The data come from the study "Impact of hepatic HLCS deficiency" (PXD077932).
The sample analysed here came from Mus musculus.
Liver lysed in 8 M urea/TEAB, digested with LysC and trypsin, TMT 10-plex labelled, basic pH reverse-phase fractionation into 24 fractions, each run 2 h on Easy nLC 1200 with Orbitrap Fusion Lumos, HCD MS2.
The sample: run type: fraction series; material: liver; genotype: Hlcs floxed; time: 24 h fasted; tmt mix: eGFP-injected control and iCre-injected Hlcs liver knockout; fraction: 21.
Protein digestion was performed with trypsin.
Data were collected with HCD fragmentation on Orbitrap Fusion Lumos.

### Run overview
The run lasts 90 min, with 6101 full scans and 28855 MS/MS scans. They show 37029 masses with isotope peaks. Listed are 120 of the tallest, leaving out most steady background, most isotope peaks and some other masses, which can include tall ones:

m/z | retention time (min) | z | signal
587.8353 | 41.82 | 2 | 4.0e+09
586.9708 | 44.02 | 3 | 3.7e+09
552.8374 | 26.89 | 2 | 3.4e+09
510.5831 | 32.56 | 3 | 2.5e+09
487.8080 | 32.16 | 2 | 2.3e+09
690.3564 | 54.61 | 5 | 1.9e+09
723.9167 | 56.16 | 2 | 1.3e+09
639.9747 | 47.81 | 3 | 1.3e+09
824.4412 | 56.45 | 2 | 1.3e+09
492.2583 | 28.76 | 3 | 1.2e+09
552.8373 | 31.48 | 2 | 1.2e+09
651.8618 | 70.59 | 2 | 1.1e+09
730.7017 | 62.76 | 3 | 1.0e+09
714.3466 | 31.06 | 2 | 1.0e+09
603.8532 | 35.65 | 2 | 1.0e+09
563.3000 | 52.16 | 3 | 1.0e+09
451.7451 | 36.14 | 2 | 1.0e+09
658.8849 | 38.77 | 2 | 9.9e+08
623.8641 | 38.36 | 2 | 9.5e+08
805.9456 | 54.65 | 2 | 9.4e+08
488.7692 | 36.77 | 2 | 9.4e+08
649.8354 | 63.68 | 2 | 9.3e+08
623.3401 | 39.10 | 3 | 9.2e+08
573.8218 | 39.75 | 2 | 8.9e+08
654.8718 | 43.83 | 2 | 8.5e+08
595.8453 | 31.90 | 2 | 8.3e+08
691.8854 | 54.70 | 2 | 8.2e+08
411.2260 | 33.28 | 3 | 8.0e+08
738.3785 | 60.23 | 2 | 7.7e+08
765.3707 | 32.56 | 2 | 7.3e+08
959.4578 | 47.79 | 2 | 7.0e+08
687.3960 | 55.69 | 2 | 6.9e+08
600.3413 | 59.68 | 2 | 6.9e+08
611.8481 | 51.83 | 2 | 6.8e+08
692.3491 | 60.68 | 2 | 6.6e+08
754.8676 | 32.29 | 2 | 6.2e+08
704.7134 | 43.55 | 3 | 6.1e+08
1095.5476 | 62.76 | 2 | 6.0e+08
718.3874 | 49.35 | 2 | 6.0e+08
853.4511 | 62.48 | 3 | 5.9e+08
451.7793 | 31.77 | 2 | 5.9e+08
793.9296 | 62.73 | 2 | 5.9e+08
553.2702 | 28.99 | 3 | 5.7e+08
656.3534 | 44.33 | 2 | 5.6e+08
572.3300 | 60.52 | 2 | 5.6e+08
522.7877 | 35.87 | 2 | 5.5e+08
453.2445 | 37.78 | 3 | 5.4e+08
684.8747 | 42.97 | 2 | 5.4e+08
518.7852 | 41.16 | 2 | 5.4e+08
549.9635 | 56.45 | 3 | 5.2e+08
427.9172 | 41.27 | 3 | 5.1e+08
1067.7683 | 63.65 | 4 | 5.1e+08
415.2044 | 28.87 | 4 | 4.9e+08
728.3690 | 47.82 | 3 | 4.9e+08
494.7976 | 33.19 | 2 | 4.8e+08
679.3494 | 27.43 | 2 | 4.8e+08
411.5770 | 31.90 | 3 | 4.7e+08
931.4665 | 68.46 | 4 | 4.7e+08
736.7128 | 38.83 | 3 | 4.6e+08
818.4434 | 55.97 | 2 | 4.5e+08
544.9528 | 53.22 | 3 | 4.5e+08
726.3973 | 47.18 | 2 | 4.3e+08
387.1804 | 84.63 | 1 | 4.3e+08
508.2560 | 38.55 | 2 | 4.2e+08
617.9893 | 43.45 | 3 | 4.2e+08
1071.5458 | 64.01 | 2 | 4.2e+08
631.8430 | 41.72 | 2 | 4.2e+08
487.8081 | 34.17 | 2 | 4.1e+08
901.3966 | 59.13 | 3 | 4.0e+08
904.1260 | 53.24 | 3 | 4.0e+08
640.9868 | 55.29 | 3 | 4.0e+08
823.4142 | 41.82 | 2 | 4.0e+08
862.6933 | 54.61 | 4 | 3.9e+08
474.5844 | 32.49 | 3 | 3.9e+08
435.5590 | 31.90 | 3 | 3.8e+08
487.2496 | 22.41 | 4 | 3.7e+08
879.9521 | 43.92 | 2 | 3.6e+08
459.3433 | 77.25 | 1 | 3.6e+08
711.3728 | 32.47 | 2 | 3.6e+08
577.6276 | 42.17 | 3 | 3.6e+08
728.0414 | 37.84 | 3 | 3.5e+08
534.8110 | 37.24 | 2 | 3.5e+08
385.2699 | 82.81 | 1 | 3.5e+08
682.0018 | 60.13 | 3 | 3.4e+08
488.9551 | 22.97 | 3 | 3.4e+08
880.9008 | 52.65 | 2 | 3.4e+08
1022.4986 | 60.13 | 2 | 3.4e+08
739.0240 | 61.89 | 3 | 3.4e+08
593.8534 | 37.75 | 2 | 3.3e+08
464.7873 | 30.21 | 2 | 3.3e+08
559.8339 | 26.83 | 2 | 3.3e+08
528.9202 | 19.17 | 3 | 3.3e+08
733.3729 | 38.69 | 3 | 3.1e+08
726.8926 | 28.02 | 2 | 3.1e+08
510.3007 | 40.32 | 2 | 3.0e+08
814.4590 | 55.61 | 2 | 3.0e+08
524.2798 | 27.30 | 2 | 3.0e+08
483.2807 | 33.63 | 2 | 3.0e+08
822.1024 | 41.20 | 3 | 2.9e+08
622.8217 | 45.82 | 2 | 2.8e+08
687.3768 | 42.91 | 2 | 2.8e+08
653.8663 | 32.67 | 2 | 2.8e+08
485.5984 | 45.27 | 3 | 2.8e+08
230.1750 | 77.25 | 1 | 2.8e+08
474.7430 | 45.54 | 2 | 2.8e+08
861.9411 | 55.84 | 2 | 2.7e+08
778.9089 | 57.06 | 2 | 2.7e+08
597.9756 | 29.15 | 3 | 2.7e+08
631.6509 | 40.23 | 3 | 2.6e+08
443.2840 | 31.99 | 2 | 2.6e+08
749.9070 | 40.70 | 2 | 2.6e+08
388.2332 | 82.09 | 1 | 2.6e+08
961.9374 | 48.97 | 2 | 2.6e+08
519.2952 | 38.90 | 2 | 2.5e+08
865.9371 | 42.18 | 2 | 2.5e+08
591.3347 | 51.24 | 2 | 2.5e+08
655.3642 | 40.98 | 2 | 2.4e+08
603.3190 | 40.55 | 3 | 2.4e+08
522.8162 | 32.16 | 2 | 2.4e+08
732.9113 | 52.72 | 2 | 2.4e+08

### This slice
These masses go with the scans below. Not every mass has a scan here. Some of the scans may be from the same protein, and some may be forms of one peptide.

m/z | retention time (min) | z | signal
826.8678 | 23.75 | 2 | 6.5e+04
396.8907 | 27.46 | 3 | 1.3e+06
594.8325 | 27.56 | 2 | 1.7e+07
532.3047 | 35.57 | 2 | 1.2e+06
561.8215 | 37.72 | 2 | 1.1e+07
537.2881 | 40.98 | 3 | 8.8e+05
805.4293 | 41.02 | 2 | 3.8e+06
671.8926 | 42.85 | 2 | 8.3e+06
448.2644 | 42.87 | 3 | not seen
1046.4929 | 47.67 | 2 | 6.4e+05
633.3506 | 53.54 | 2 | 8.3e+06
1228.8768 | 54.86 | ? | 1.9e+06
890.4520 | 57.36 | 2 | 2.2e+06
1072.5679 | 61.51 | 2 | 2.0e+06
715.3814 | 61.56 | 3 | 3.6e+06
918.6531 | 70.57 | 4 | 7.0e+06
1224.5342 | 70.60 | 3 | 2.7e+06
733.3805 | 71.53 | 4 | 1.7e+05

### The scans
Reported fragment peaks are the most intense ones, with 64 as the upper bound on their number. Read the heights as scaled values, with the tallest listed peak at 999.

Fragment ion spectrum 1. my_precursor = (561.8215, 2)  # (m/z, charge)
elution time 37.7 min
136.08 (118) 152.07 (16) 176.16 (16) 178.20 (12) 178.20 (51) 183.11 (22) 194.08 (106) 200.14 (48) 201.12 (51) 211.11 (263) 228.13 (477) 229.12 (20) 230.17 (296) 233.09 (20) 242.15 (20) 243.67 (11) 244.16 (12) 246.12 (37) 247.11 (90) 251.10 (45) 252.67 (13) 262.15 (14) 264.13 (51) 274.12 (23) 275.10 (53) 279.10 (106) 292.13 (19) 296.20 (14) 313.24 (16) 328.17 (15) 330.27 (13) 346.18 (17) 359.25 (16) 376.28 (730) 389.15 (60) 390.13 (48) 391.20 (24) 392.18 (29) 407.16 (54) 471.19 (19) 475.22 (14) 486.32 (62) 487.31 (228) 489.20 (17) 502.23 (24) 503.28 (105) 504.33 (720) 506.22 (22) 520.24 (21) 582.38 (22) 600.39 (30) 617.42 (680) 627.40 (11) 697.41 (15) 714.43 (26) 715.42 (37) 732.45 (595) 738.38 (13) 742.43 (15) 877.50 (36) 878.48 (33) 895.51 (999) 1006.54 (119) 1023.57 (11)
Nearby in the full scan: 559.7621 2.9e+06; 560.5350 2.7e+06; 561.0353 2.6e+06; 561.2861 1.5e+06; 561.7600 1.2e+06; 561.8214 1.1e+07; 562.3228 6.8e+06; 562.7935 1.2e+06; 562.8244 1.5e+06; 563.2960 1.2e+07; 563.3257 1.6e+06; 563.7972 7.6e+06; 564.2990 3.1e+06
Peptide candidates:
1) VQYDLQK(tmt), secure, 99%
Annotated peaks: 136.08 = immonium Y | 200.14 = a2 | 201.12 = int DL-CO | 211.11 = b2-NH3 | 228.13 = b2 | 229.12 = int DL | 230.17 = tag ion | 242.15 = int LQ | 251.10 = int YD-CO | 264.13 = int QY-CO | 279.10 = int YD | 292.13 = int QY | 359.25 = y1-NH3 | 376.28 = y1 | 391.20 = b3 | 392.18 = int YDL | 407.16 = int QYD | 486.32 = y2-H2O | 487.31 = y2-NH3 | 489.20 = b4-NH3 | 503.28 = y6-H2O²⁺ | 504.33 = y2 | 506.22 = b4 | 520.24 = int QYDL | 600.39 = y3-NH3 | 617.42 = y3 | 714.43 = y4-H2O | 715.42 = y4-NH3 | 732.45 = y4 | 877.50 = y5-H2O | 878.48 = y5-NH3 | 895.51 = y5 | 1006.54 = y6-NH3 | 1023.57 = y6

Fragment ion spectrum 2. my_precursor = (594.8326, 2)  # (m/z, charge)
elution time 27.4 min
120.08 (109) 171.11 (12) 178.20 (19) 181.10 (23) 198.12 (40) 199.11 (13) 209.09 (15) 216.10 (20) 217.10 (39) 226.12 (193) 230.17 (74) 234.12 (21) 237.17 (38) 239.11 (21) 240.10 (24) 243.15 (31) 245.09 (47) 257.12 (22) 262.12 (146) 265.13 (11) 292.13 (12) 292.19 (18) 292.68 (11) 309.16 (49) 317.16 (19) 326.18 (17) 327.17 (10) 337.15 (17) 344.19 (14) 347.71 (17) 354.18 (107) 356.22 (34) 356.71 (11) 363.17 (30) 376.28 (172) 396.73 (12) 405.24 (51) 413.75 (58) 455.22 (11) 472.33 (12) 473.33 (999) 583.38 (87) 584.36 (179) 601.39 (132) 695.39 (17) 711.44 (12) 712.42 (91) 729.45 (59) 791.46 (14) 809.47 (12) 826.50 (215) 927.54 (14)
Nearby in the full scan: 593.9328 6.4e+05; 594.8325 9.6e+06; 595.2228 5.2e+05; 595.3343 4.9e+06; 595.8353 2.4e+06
Peptide candidates:
1) FNTPQQPK(tmt), secure, 99%
Annotated peaks: 120.08 = immonium F | 171.11 = int TP-CO | 181.10 = int TP-H2O | 198.12 = int PQ-CO | 199.11 = int TP | 216.10 = int NT | 226.12 = int PQ | 230.17 = tag ion | 234.12 = a2 | 245.09 = b2-NH3 | 257.12 = int QQ | 262.12 = b2 | 309.16 = int TPQ-H2O | 327.17 = int TPQ | 354.18 = int PQQ | 356.71 = y4-NH3²⁺ | 363.17 = b3 | 376.28 = y1 | 405.24 = y5-NH3²⁺ | 413.75 = y5²⁺ | 455.22 = int TPQQ | 473.33 = y2 | 583.38 = y3-H2O | 584.36 = y3-NH3 | 601.39 = y3 | 711.44 = y4-H2O | 712.42 = y4-NH3 | 729.45 = y4 | 809.47 = y5-NH3 | 826.50 = y5 | 927.54 = y6

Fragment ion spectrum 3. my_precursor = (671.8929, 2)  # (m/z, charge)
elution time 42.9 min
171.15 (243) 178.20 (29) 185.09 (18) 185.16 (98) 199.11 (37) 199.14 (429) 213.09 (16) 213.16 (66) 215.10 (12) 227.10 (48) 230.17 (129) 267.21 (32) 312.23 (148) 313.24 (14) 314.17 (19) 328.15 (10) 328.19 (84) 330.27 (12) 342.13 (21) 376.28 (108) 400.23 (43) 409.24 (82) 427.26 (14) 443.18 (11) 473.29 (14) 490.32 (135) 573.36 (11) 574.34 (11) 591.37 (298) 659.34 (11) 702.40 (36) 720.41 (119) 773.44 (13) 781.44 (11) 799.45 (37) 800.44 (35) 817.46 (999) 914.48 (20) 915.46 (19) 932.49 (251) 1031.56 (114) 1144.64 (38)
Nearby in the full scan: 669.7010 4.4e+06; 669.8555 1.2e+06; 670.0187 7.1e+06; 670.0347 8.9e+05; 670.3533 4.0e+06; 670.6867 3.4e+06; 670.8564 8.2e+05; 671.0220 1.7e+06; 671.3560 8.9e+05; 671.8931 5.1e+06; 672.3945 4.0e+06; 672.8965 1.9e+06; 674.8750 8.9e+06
Peptide candidates:
1) VVIVDPETNK(tmt), secure, 99%
Annotated peaks: 171.15 = a2 | 185.09 = int DP-CO | 185.16 = int VI-CO | 199.11 = int PE-CO | 199.14 = b2 | 213.09 = int DP | 213.16 = int VI | 215.10 = int VD | 227.10 = int PE | 230.17 = tag ion | 312.23 = b3 | 328.15 = int PET | 328.19 = int IVD | 342.13 = int DPE | 376.28 = y1 | 400.23 = y5-H2O²⁺ | 409.24 = y5²⁺ | 427.26 = int VIVD | 443.18 = int DPET | 473.29 = y2-NH3 | 490.32 = y2 | 573.36 = y3-H2O | 574.34 = y3-NH3 | 591.37 = y3 | 702.40 = y4-H2O | 720.41 = y4 | 799.45 = y5-H2O | 800.44 = y5-NH3 | 817.46 = y5 | 914.48 = y6-H2O | 915.46 = y6-NH3 | 932.49 = y6 | 1031.56 = y7 | 1144.64 = y8

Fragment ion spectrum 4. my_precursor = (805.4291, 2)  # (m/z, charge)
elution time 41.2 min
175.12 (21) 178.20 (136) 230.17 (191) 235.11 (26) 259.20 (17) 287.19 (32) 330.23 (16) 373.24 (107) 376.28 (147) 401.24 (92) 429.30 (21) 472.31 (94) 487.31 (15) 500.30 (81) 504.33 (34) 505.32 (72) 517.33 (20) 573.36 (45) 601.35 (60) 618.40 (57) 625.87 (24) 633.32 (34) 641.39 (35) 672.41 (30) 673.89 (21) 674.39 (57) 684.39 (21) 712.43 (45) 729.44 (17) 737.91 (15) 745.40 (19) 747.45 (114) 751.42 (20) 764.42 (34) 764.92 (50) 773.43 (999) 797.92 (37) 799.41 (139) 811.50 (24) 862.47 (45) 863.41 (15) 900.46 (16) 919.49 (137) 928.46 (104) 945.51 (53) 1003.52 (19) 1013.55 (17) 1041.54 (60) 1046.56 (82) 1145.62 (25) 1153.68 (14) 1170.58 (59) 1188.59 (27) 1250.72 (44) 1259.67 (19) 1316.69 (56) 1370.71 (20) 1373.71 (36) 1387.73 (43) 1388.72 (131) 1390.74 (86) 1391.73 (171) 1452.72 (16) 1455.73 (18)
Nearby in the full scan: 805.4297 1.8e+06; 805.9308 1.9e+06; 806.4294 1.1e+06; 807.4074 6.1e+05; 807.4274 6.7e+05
Peptide candidates:
1) (tmt)-GNVTM(ox)DEIEK(tmt), secure, 99%
Annotated peaks: 230.17 = tag ion | 259.20 = a1 | 287.19 = b1 | 373.24 = a2 | 376.28 = y1 | 401.24 = b2 | 472.31 = a3 | 487.31 = y2-H2O | 500.30 = b3 | 505.32 = y2 | 573.36 = a4 | 601.35 = b4 | 618.40 = y3 | 684.39 = b5-CH4SO | 729.44 = y4-H2O | 747.45 = y4 | 773.43 = prec-CH4SO²⁺ | 799.41 = b6-CH4SO | 862.47 = y5 | 863.41 = b6 | 928.46 = b7-CH4SO | 945.51 = y6-CH4SO | 1041.54 = b8-CH4SO | 1046.56 = y7-CH4SO | 1145.62 = y8-CH4SO | 1170.58 = b9-CH4SO | 1259.67 = y9-CH4SO

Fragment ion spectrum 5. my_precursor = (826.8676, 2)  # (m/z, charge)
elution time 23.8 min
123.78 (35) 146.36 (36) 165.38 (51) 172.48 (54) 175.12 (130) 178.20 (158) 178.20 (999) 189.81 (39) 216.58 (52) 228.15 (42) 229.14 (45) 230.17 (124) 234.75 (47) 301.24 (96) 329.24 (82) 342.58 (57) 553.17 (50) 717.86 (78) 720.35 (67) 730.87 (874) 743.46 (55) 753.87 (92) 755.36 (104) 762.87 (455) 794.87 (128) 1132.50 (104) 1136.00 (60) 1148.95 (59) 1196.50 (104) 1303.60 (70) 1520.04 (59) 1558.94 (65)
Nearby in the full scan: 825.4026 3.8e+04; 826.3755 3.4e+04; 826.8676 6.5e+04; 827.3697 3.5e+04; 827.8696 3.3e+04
Peptide candidates: unidentified

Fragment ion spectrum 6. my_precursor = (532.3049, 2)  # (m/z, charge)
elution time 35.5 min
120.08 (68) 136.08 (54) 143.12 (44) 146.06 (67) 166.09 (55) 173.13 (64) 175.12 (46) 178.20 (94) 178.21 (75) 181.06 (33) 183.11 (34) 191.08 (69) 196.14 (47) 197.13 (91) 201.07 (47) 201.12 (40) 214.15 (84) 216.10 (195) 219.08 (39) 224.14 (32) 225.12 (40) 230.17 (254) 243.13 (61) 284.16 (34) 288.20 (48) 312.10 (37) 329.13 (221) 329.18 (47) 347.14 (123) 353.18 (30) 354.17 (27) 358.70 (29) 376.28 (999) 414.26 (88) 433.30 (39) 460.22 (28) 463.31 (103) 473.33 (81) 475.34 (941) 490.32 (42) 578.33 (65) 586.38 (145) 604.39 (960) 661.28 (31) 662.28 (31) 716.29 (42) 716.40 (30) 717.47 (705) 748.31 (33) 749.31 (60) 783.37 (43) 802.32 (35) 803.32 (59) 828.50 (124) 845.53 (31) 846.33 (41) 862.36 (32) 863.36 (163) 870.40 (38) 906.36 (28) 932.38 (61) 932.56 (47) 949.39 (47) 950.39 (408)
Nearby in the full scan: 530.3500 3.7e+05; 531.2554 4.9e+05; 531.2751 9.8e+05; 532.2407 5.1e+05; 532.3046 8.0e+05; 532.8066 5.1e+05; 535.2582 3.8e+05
Peptide candidates:
1) MSQLEVK(tmt), secure, 99%
Annotated peaks: 191.08 = a2 | 201.07 = b2-H2O | 216.10 = int SQ | 219.08 = b2 | 225.12 = int LE-H2O | 230.17 = tag ion | 243.13 = int LE | 329.13 = b3-H2O | 329.18 = int SQL | 347.14 = b3 | 376.28 = y1 | 414.26 = y5-H2O²⁺ | 460.22 = b4 | 475.34 = y2 | 586.38 = y3-H2O | 604.39 = y3 | 717.47 = y4 | 828.50 = y5-NH3 | 845.53 = y5 | 932.56 = y6

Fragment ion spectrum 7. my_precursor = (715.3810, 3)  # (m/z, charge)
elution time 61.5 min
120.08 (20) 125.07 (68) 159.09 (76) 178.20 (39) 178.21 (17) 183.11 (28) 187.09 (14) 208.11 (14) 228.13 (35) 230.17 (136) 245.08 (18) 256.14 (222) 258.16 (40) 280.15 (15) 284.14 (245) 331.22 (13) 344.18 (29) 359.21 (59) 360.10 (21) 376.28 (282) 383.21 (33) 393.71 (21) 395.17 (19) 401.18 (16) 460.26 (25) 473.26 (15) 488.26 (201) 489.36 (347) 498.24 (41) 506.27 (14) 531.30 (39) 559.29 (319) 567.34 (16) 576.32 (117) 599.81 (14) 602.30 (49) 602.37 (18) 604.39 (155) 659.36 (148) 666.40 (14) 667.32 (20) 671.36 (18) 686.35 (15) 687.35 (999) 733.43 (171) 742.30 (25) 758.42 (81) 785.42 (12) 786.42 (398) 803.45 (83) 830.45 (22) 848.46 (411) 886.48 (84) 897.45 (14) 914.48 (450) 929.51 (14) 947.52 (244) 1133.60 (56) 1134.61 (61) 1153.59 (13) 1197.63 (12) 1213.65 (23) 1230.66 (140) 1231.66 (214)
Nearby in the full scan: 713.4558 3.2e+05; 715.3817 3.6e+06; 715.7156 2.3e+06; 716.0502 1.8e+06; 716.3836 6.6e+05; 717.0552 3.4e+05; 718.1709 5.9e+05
Peptide candidates:
1) (tmt)-EEAQVQPWVDEDLK(tmt), secure, 99%
Annotated peaks: 159.09 = immonium W | 228.13 = int QV | 230.17 = tag ion | 245.08 = int DE | 256.14 = int PW-CO | 284.14 = int PW | 331.22 = a1 | 359.21 = b1 | 360.10 = int DED | 376.28 = y1 | 383.21 = int PWV | 401.18 = int WVD | 460.26 = a2 | 488.26 = b2 | 489.36 = y2 | 498.24 = int PWVD | 531.30 = a3 | 559.29 = b3 | 604.39 = y3 | 659.36 = a4 | 687.35 = b4 | 733.43 = y4 | 742.30 = int PWVDED | 758.42 = a5 | 786.42 = b5 | 830.45 = y5-H2O | 848.46 = y5 | 886.48 = a6 | 897.45 = b6-NH3 | 914.48 = b6 | 929.51 = y6-H2O | 947.52 = y6 | 1133.60 = y7 | 1134.61 = y7 iso1 | 1230.66 = y8

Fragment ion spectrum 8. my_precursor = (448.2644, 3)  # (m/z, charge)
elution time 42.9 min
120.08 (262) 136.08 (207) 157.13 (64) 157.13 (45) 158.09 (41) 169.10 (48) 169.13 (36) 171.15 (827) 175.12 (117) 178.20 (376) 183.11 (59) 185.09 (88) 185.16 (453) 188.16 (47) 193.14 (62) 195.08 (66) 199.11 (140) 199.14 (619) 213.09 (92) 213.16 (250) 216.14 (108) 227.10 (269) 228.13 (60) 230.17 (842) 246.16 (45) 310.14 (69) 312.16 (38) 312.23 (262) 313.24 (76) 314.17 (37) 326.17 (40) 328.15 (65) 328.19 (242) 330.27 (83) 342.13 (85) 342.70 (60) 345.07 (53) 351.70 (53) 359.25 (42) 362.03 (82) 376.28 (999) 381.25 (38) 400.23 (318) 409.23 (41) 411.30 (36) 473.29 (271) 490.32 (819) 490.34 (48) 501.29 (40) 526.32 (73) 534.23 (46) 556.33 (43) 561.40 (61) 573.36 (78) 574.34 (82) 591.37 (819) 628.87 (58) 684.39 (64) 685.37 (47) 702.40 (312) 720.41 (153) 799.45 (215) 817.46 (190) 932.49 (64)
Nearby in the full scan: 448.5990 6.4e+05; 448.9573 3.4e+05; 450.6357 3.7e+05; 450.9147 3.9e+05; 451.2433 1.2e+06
The same neutral mass as scan 3, at another charge and at about the same time. The peaks in common include scan 3's b3, y1, y2, y3, y4, y5, y5²⁺ and y6.
Peptide candidates:
1) VVIVDPETNK(tmt), secure, 99%
Annotated peaks: 171.15 = a2 | 185.09 = int DP-CO | 185.16 = int VI-CO | 199.11 = int PE-CO | 199.14 = b2 | 213.09 = int DP | 213.16 = int VI | 227.10 = int PE | 230.17 = tag ion | 310.14 = int PET-H2O | 312.16 = int VDP | 312.23 = b3 | 328.15 = int PET | 328.19 = int IVD | 342.13 = int DPE | 351.70 = y4-H2O²⁺ | 359.25 = y1-NH3 | 376.28 = y1 | 400.23 = y5-H2O²⁺ | 409.23 = y5²⁺ | 411.30 = b4 | 473.29 = y2-NH3 | 490.32 = y2 | 526.32 = b5 | 573.36 = y3-H2O | 574.34 = y3-NH3 | 591.37 = y3 | 702.40 = y4-H2O | 720.41 = y4 | 799.45 = y5-H2O | 817.46 = y5 | 932.49 = y6

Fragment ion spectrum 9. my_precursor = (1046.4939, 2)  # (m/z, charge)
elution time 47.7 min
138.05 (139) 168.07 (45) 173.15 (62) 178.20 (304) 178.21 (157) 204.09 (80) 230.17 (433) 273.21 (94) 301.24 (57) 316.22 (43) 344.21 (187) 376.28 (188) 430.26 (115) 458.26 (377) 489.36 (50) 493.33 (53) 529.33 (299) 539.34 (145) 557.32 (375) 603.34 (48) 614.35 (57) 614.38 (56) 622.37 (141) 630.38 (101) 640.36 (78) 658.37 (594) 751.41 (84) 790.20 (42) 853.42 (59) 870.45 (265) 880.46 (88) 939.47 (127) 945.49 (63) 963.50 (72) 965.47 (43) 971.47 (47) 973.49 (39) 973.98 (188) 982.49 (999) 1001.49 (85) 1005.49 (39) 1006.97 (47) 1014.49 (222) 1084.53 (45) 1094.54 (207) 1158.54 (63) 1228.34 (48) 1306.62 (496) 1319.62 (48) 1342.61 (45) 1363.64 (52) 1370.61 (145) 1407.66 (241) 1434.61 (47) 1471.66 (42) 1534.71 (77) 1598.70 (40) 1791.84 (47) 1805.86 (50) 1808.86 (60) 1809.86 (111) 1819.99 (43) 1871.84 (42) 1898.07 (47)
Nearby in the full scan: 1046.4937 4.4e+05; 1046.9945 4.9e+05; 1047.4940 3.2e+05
Peptide candidates:
1) (tmt)-NNVTPDMM(ox)EEM(ox)YK(tmt), probable, 90%
Annotated peaks: 230.17 = tag ion | 316.22 = a1 | 344.21 = b1 | 376.28 = y1 | 430.26 = a2 | 458.26 = b2 | 529.33 = a3 | 539.34 = y2 | 557.32 = b3 | 622.37 = y3-CH4SO | 630.38 = a4 | 640.36 = b4-H2O | 658.37 = b4 | 751.41 = y4-CH4SO | 853.42 = b6-NH3 | 870.45 = b6 | 880.46 = y5-CH4SO | 1001.49 = b7 | 1014.49 = prec-CH4SO²⁺ | 1084.53 = b8-CH4SO | 1158.54 = y7-CH4SO | 1342.61 = b10-CH4SO | 1370.61 = y9-CH4SO | 1434.61 = y9 | 1471.66 = y10-CH4SO

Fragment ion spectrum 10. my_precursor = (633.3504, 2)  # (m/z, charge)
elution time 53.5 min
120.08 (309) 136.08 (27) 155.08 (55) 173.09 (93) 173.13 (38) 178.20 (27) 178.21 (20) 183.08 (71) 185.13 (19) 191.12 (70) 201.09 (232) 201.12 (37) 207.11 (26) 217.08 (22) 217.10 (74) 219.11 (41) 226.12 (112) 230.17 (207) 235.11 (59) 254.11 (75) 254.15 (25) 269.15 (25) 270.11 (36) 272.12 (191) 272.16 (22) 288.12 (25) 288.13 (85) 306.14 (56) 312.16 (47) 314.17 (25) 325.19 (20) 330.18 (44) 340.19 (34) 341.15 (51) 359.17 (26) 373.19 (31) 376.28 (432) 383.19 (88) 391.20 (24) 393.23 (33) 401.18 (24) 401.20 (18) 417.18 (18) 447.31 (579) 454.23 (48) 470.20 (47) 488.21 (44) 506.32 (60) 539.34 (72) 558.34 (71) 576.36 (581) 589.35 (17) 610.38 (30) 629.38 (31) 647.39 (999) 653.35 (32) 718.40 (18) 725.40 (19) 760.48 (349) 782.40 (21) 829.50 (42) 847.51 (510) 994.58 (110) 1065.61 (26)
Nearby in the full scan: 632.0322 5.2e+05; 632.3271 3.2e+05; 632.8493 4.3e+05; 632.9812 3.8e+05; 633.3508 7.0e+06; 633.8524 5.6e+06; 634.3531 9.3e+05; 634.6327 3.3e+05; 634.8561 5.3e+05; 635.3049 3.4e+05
Peptide candidates:
1) EAAFSLAEAK(tmt), secure, 99%
Annotated peaks: 120.08 = immonium F | 173.09 = a2 | 173.13 = int SL-CO | 183.08 = b2-H2O | 185.13 = int LA | 191.12 = int AF-CO | 201.09 = b2 | 201.12 = int SL | 207.11 = int FS-CO | 217.10 = int FS-H2O | 219.11 = int AF | 230.17 = tag ion | 235.11 = int FS | 254.11 = b3-H2O | 254.15 = int SLA-H2O | 272.12 = b3 | 272.16 = int SLA | 288.13 = int AFS-H2O | 306.14 = int AFS | 314.17 = int LAE | 376.28 = y1 | 401.18 = b4-H2O | 401.20 = int SLAE | 447.31 = y2 | 488.21 = b5-H2O | 558.34 = y3-H2O | 576.36 = y3 | 629.38 = y4-H2O | 647.39 = y4 | 760.48 = y5 | 829.50 = y6-H2O | 847.51 = y6 | 994.58 = y7 | 1065.61 = y8

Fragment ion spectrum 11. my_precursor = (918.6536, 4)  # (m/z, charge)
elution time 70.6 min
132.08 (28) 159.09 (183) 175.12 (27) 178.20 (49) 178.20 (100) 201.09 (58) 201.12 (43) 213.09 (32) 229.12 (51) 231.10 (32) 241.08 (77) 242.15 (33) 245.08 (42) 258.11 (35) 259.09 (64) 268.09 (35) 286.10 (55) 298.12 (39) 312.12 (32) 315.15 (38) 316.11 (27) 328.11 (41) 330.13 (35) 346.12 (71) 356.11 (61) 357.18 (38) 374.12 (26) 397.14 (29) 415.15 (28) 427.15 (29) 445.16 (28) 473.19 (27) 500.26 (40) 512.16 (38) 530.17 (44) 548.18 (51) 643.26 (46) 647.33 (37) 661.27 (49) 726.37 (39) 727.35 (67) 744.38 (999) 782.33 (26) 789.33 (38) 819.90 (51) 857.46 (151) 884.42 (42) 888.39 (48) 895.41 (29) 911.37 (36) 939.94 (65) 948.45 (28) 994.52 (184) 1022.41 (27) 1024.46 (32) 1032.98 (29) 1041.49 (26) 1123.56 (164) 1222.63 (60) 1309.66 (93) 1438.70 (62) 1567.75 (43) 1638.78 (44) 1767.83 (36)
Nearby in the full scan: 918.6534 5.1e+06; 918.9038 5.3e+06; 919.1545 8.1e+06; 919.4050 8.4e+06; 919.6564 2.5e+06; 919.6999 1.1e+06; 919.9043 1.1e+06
Peptide candidates:
1) DSTEDLQVEEDAEEWQEAEESVEHIPFSHTR, secure, 99%
Annotated peaks: 159.09 = immonium W | 175.12 = y1 | 201.09 = int AE | 201.12 = int DL-CO | 213.09 = int TE-H2O | 229.12 = int DL | 231.10 = int TE | 241.08 = int EE-H2O | 242.15 = int LQ | 245.08 = int ED | 258.11 = int QE | 259.09 = int EE | 286.10 = b3-H2O | 312.12 = int AEE-H2O | 315.15 = int WQ | 316.11 = int EDA | 328.11 = int TED-H2O | 330.13 = int AEE | 346.12 = int TED | 356.11 = int EED-H2O | 357.18 = int DLQ | 374.12 = int EED | 415.15 = b4-H2O | 445.16 = int EEDA | 473.19 = int VEED | 500.26 = y4 | 530.17 = b5-H2O | 548.18 = b5 | 643.26 = b6-H2O | 647.33 = y5 | 661.27 = b6 | 726.37 = y6-H2O | 727.35 = y6-NH3 | 744.38 = y6 | 789.33 = b7 | 819.90 = y14²⁺ | 857.46 = y7 | 884.42 = y15²⁺ | 888.39 = b8 | 939.94 = y16-NH3²⁺ | 948.45 = y16²⁺ | 994.52 = y8 | 1032.98 = y17-NH3²⁺ | 1041.49 = y17²⁺ | 1123.56 = y9 | 1222.63 = y10 | 1309.66 = y11 | 1438.70 = y12 | 1567.75 = y13 | 1638.78 = y14 | 1767.83 = y15

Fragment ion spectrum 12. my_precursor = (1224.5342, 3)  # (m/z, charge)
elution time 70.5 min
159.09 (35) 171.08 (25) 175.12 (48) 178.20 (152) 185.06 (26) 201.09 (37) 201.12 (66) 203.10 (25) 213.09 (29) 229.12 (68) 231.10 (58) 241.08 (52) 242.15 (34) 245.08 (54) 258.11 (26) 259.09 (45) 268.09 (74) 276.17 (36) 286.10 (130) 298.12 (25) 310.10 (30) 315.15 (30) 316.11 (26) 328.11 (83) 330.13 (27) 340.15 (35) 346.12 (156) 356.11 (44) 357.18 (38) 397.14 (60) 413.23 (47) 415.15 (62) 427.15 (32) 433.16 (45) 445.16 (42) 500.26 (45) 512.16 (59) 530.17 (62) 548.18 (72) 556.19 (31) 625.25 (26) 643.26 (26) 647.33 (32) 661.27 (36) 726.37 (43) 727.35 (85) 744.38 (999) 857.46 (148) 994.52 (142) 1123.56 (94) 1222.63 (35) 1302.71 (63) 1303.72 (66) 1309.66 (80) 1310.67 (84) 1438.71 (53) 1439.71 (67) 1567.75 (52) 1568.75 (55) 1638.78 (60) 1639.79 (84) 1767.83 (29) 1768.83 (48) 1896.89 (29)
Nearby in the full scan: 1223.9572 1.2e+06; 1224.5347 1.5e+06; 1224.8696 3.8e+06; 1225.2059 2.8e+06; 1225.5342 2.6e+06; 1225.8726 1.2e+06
The same neutral mass as scan 11, at another charge and at about the same time. The peaks in common include scan 11's y8, y9, y10, y11, y12, y13, y14 and y15.
Peptide candidates:
1) DSTEDLQVEEDAEEWQEAEESVEHIPFSHTR, secure, 99%
Annotated peaks: 159.09 = immonium W | 175.12 = y1 | 185.06 = b2-H2O | 201.09 = int AE | 201.12 = int DL-CO | 203.10 = int TE-CO | 213.09 = int TE-H2O | 229.12 = int DL | 231.10 = int TE | 241.08 = int EE-H2O | 242.15 = int LQ | 245.08 = int ED | 258.11 = int QE | 259.09 = int EE | 276.17 = y2 | 286.10 = b3-H2O | 315.15 = int WQ | 316.11 = int EDA | 328.11 = int TED-H2O | 330.13 = int AEE | 346.12 = int TED | 357.18 = int DLQ | 413.23 = y3 | 415.15 = b4-H2O | 433.16 = b4 | 445.16 = int EEDA | 500.26 = y4 | 530.17 = b5-H2O | 548.18 = b5 | 643.26 = b6-H2O | 647.33 = y5 | 661.27 = b6 | 726.37 = y6-H2O | 727.35 = y6-NH3 | 744.38 = y6 | 857.46 = y7 | 994.52 = y8 | 1123.56 = y9 | 1222.63 = y10 | 1309.66 = y11 | 1310.67 = y11 iso1 | 1438.71 = y12 | 1439.71 = y12 iso1 | 1567.75 = y13 | 1568.75 = y13 iso1 | 1638.78 = y14 | 1639.79 = y14 iso1 | 1767.83 = y15 | 1768.83 = y15 iso1

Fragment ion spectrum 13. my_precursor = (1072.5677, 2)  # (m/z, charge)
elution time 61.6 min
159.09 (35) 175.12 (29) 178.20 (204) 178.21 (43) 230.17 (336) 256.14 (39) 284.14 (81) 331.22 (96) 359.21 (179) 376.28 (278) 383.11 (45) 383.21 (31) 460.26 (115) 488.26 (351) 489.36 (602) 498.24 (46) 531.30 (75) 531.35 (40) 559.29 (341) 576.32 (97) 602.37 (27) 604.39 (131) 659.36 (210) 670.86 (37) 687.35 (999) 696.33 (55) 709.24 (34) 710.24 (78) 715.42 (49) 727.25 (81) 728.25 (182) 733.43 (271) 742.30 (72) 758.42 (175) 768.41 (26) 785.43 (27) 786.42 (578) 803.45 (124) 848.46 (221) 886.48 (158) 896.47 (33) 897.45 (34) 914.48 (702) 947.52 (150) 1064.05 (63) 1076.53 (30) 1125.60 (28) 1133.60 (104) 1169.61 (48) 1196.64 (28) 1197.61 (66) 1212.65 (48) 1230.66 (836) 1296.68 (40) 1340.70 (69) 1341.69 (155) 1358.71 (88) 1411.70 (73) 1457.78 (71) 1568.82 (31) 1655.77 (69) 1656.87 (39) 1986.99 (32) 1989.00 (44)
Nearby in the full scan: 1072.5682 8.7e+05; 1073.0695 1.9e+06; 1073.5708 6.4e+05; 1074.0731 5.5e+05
The same neutral mass as scan 7, in a different charge state and at about the same time. Shared peaks include that scan's y1, y2, y3, y4, y5, y6, y7 and y8.
Peptide candidates:
1) (tmt)-EEAQVQPWVDEDLK(tmt), secure, 99%
Annotated peaks: 159.09 = immonium W | 230.17 = tag ion | 256.14 = int PW-CO | 284.14 = int PW | 331.22 = a1 | 359.21 = b1 | 376.28 = y1 | 383.21 = int PWV | 460.26 = a2 | 488.26 = b2 | 489.36 = y2 | 498.24 = int PWVD | 531.30 = a3 | 559.29 = b3 | 604.39 = y3 | 659.36 = a4 | 670.86 = y9-H2O²⁺ | 687.35 = b4 | 715.42 = y4-H2O | 733.43 = y4 | 742.30 = int PWVDED | 758.42 = a5 | 768.41 = b5-H2O | 786.42 = b5 | 848.46 = y5 | 886.48 = a6 | 896.47 = b6-H2O | 897.45 = b6-NH3 | 914.48 = b6 | 947.52 = y6 | 1064.05 = prec-NH3²⁺ | 1133.60 = y7 | 1169.61 = a8 | 1197.61 = b8 | 1212.65 = y8-H2O | 1230.66 = y8 | 1296.68 = b9 | 1340.70 = y9-H2O | 1341.69 = y9-NH3 | 1358.71 = y9 | 1411.70 = b10 | 1457.78 = y10 | 1568.82 = y11-NH3 | 1655.77 = b12 | 1656.87 = y12

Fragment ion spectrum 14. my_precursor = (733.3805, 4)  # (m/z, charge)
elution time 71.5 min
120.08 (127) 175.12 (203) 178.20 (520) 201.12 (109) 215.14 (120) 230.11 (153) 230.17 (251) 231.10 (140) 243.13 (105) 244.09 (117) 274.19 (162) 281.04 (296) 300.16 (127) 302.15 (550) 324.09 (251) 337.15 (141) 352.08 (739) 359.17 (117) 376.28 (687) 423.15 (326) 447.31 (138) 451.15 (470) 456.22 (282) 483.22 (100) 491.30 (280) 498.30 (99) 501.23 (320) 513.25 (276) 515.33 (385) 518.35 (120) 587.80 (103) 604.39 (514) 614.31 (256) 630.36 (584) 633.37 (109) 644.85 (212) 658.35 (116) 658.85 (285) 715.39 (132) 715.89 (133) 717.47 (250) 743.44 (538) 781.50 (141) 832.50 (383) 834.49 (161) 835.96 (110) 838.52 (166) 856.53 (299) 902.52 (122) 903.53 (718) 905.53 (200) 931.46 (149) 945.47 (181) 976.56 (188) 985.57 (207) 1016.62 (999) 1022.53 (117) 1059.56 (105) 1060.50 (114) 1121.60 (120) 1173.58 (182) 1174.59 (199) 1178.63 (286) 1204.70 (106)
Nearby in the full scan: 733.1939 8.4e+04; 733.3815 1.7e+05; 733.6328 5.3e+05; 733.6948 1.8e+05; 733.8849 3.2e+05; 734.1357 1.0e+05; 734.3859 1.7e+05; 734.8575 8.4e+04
Peptide candidates:
1) LEDK(tmt)DDLDVTELSNEELLDQLVR, secure, 99%
Annotated peaks: 175.12 = y1 | 215.14 = a2 | 230.17 = tag ion | 243.13 = b2 | 274.19 = y2 | 498.30 = y4-NH3 | 515.33 = y4 | 630.36 = y5 | 658.35 = y11²⁺ | 743.44 = y6 | 838.52 = y7-H2O | 856.53 = y7 | 945.47 = b6 | 985.57 = y8 | 1173.58 = b8 | 1174.59 = b8 iso1

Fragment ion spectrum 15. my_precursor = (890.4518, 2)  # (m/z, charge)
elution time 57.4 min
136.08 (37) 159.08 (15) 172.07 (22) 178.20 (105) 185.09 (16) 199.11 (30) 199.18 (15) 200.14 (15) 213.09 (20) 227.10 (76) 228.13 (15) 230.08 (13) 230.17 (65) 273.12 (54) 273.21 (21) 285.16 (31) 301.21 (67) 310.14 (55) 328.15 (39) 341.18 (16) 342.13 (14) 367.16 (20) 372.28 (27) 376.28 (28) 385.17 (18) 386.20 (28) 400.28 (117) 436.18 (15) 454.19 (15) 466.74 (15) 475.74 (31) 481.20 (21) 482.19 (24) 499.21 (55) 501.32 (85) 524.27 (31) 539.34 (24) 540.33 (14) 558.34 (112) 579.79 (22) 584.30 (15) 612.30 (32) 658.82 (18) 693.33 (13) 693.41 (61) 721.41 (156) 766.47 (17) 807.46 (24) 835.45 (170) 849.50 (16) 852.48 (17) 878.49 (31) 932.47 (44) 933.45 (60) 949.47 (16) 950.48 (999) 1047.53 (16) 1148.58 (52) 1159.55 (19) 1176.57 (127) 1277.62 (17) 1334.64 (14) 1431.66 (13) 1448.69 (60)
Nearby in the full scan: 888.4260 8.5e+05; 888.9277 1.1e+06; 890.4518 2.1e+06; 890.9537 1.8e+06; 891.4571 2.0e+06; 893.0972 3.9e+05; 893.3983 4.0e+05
Peptide candidates:
1) (tmt)-AVTGYNDPETGNIIS, secure, 99%
Annotated peaks: 136.08 = immonium Y | 159.08 = int TG | 172.07 = int GN | 185.09 = int DP-CO | 199.11 = int PE-CO | 200.14 = int NI-CO | 213.09 = int DP | 227.10 = int PE | 228.13 = int NI | 230.08 = int ND | 230.17 = tag ion | 273.12 = int TGN | 273.21 = a1 | 285.16 = int GNI | 301.21 = b1 | 310.14 = int PET-H2O | 328.15 = int PET | 342.13 = int DPE | 372.28 = a2 | 385.17 = int PETG | 386.20 = int TGNI | 400.28 = b2 | 436.18 = int TGYN | 499.21 = int PETGN | 501.32 = b3 | 540.33 = b4-H2O | 558.34 = b4 | 612.30 = int PETGNI | 693.41 = a5 | 721.41 = b5 | 807.46 = a6 | 835.45 = b6 | 932.47 = b7-H2O | 933.45 = b7-NH3 | 950.48 = b7 | 1047.53 = b8 | 1148.58 = a9 | 1159.55 = b9-NH3 | 1176.57 = b9 | 1277.62 = b10 | 1334.64 = b11 | 1431.66 = b12-NH3 | 1448.69 = b12

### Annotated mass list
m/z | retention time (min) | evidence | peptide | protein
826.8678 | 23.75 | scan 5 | not assigned | -
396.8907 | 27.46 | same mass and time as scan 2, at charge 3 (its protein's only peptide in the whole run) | FNTPQQPK(tmt) | Ola1 (rests on one peptide)
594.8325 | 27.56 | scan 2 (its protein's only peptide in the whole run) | FNTPQQPK(tmt) | Ola1 (rests on one peptide)
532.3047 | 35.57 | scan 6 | MSQLEVK(tmt) | Dsp
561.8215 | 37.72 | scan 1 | VQYDLQK(tmt) | Dsp
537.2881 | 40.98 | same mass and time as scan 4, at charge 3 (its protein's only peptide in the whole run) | (tmt)-GNVTM(ox)DEIEK(tmt) | Abcb4 (rests on one peptide)
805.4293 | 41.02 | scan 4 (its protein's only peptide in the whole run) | (tmt)-GNVTM(ox)DEIEK(tmt) | Abcb4 (rests on one peptide)
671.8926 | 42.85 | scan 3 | VVIVDPETNK(tmt) | Dsp
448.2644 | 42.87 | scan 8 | VVIVDPETNK(tmt) | Dsp
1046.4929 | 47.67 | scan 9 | (tmt)-NNVTPDMM(ox)EEM(ox)YK(tmt) | Rpl5
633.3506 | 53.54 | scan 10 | EAAFSLAEAK(tmt) | Atp6v1d
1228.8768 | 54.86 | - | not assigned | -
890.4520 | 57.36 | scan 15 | (tmt)-AVTGYNDPETGNIIS | Dsp
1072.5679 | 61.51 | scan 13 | (tmt)-EEAQVQPWVDEDLK(tmt) | Iyd
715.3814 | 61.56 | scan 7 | (tmt)-EEAQVQPWVDEDLK(tmt) | Iyd
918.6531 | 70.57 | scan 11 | DSTEDLQVEEDAEEWQEAEESVEHIPFSHTR | Iyd
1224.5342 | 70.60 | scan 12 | DSTEDLQVEEDAEEWQEAEESVEHIPFSHTR | Iyd
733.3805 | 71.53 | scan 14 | LEDK(tmt)DDLDVTELSNEELLDQLVR | Tmpo

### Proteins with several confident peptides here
- Scans 1, 3, 6, 8 and 15: 4 peptides of Desmoplakin (Dsp, E9Q557). These scans cover residues 328-334, 1522-1528, 2347-2361 and 2478-2487 of its 2883 residues.
- Scans 7, 11, 12 and 13: 2 peptides of Iodotyrosine deiodinase 1 (Iyd, Q9DCX8). These scans cover residues 32-76 of its 285 residues.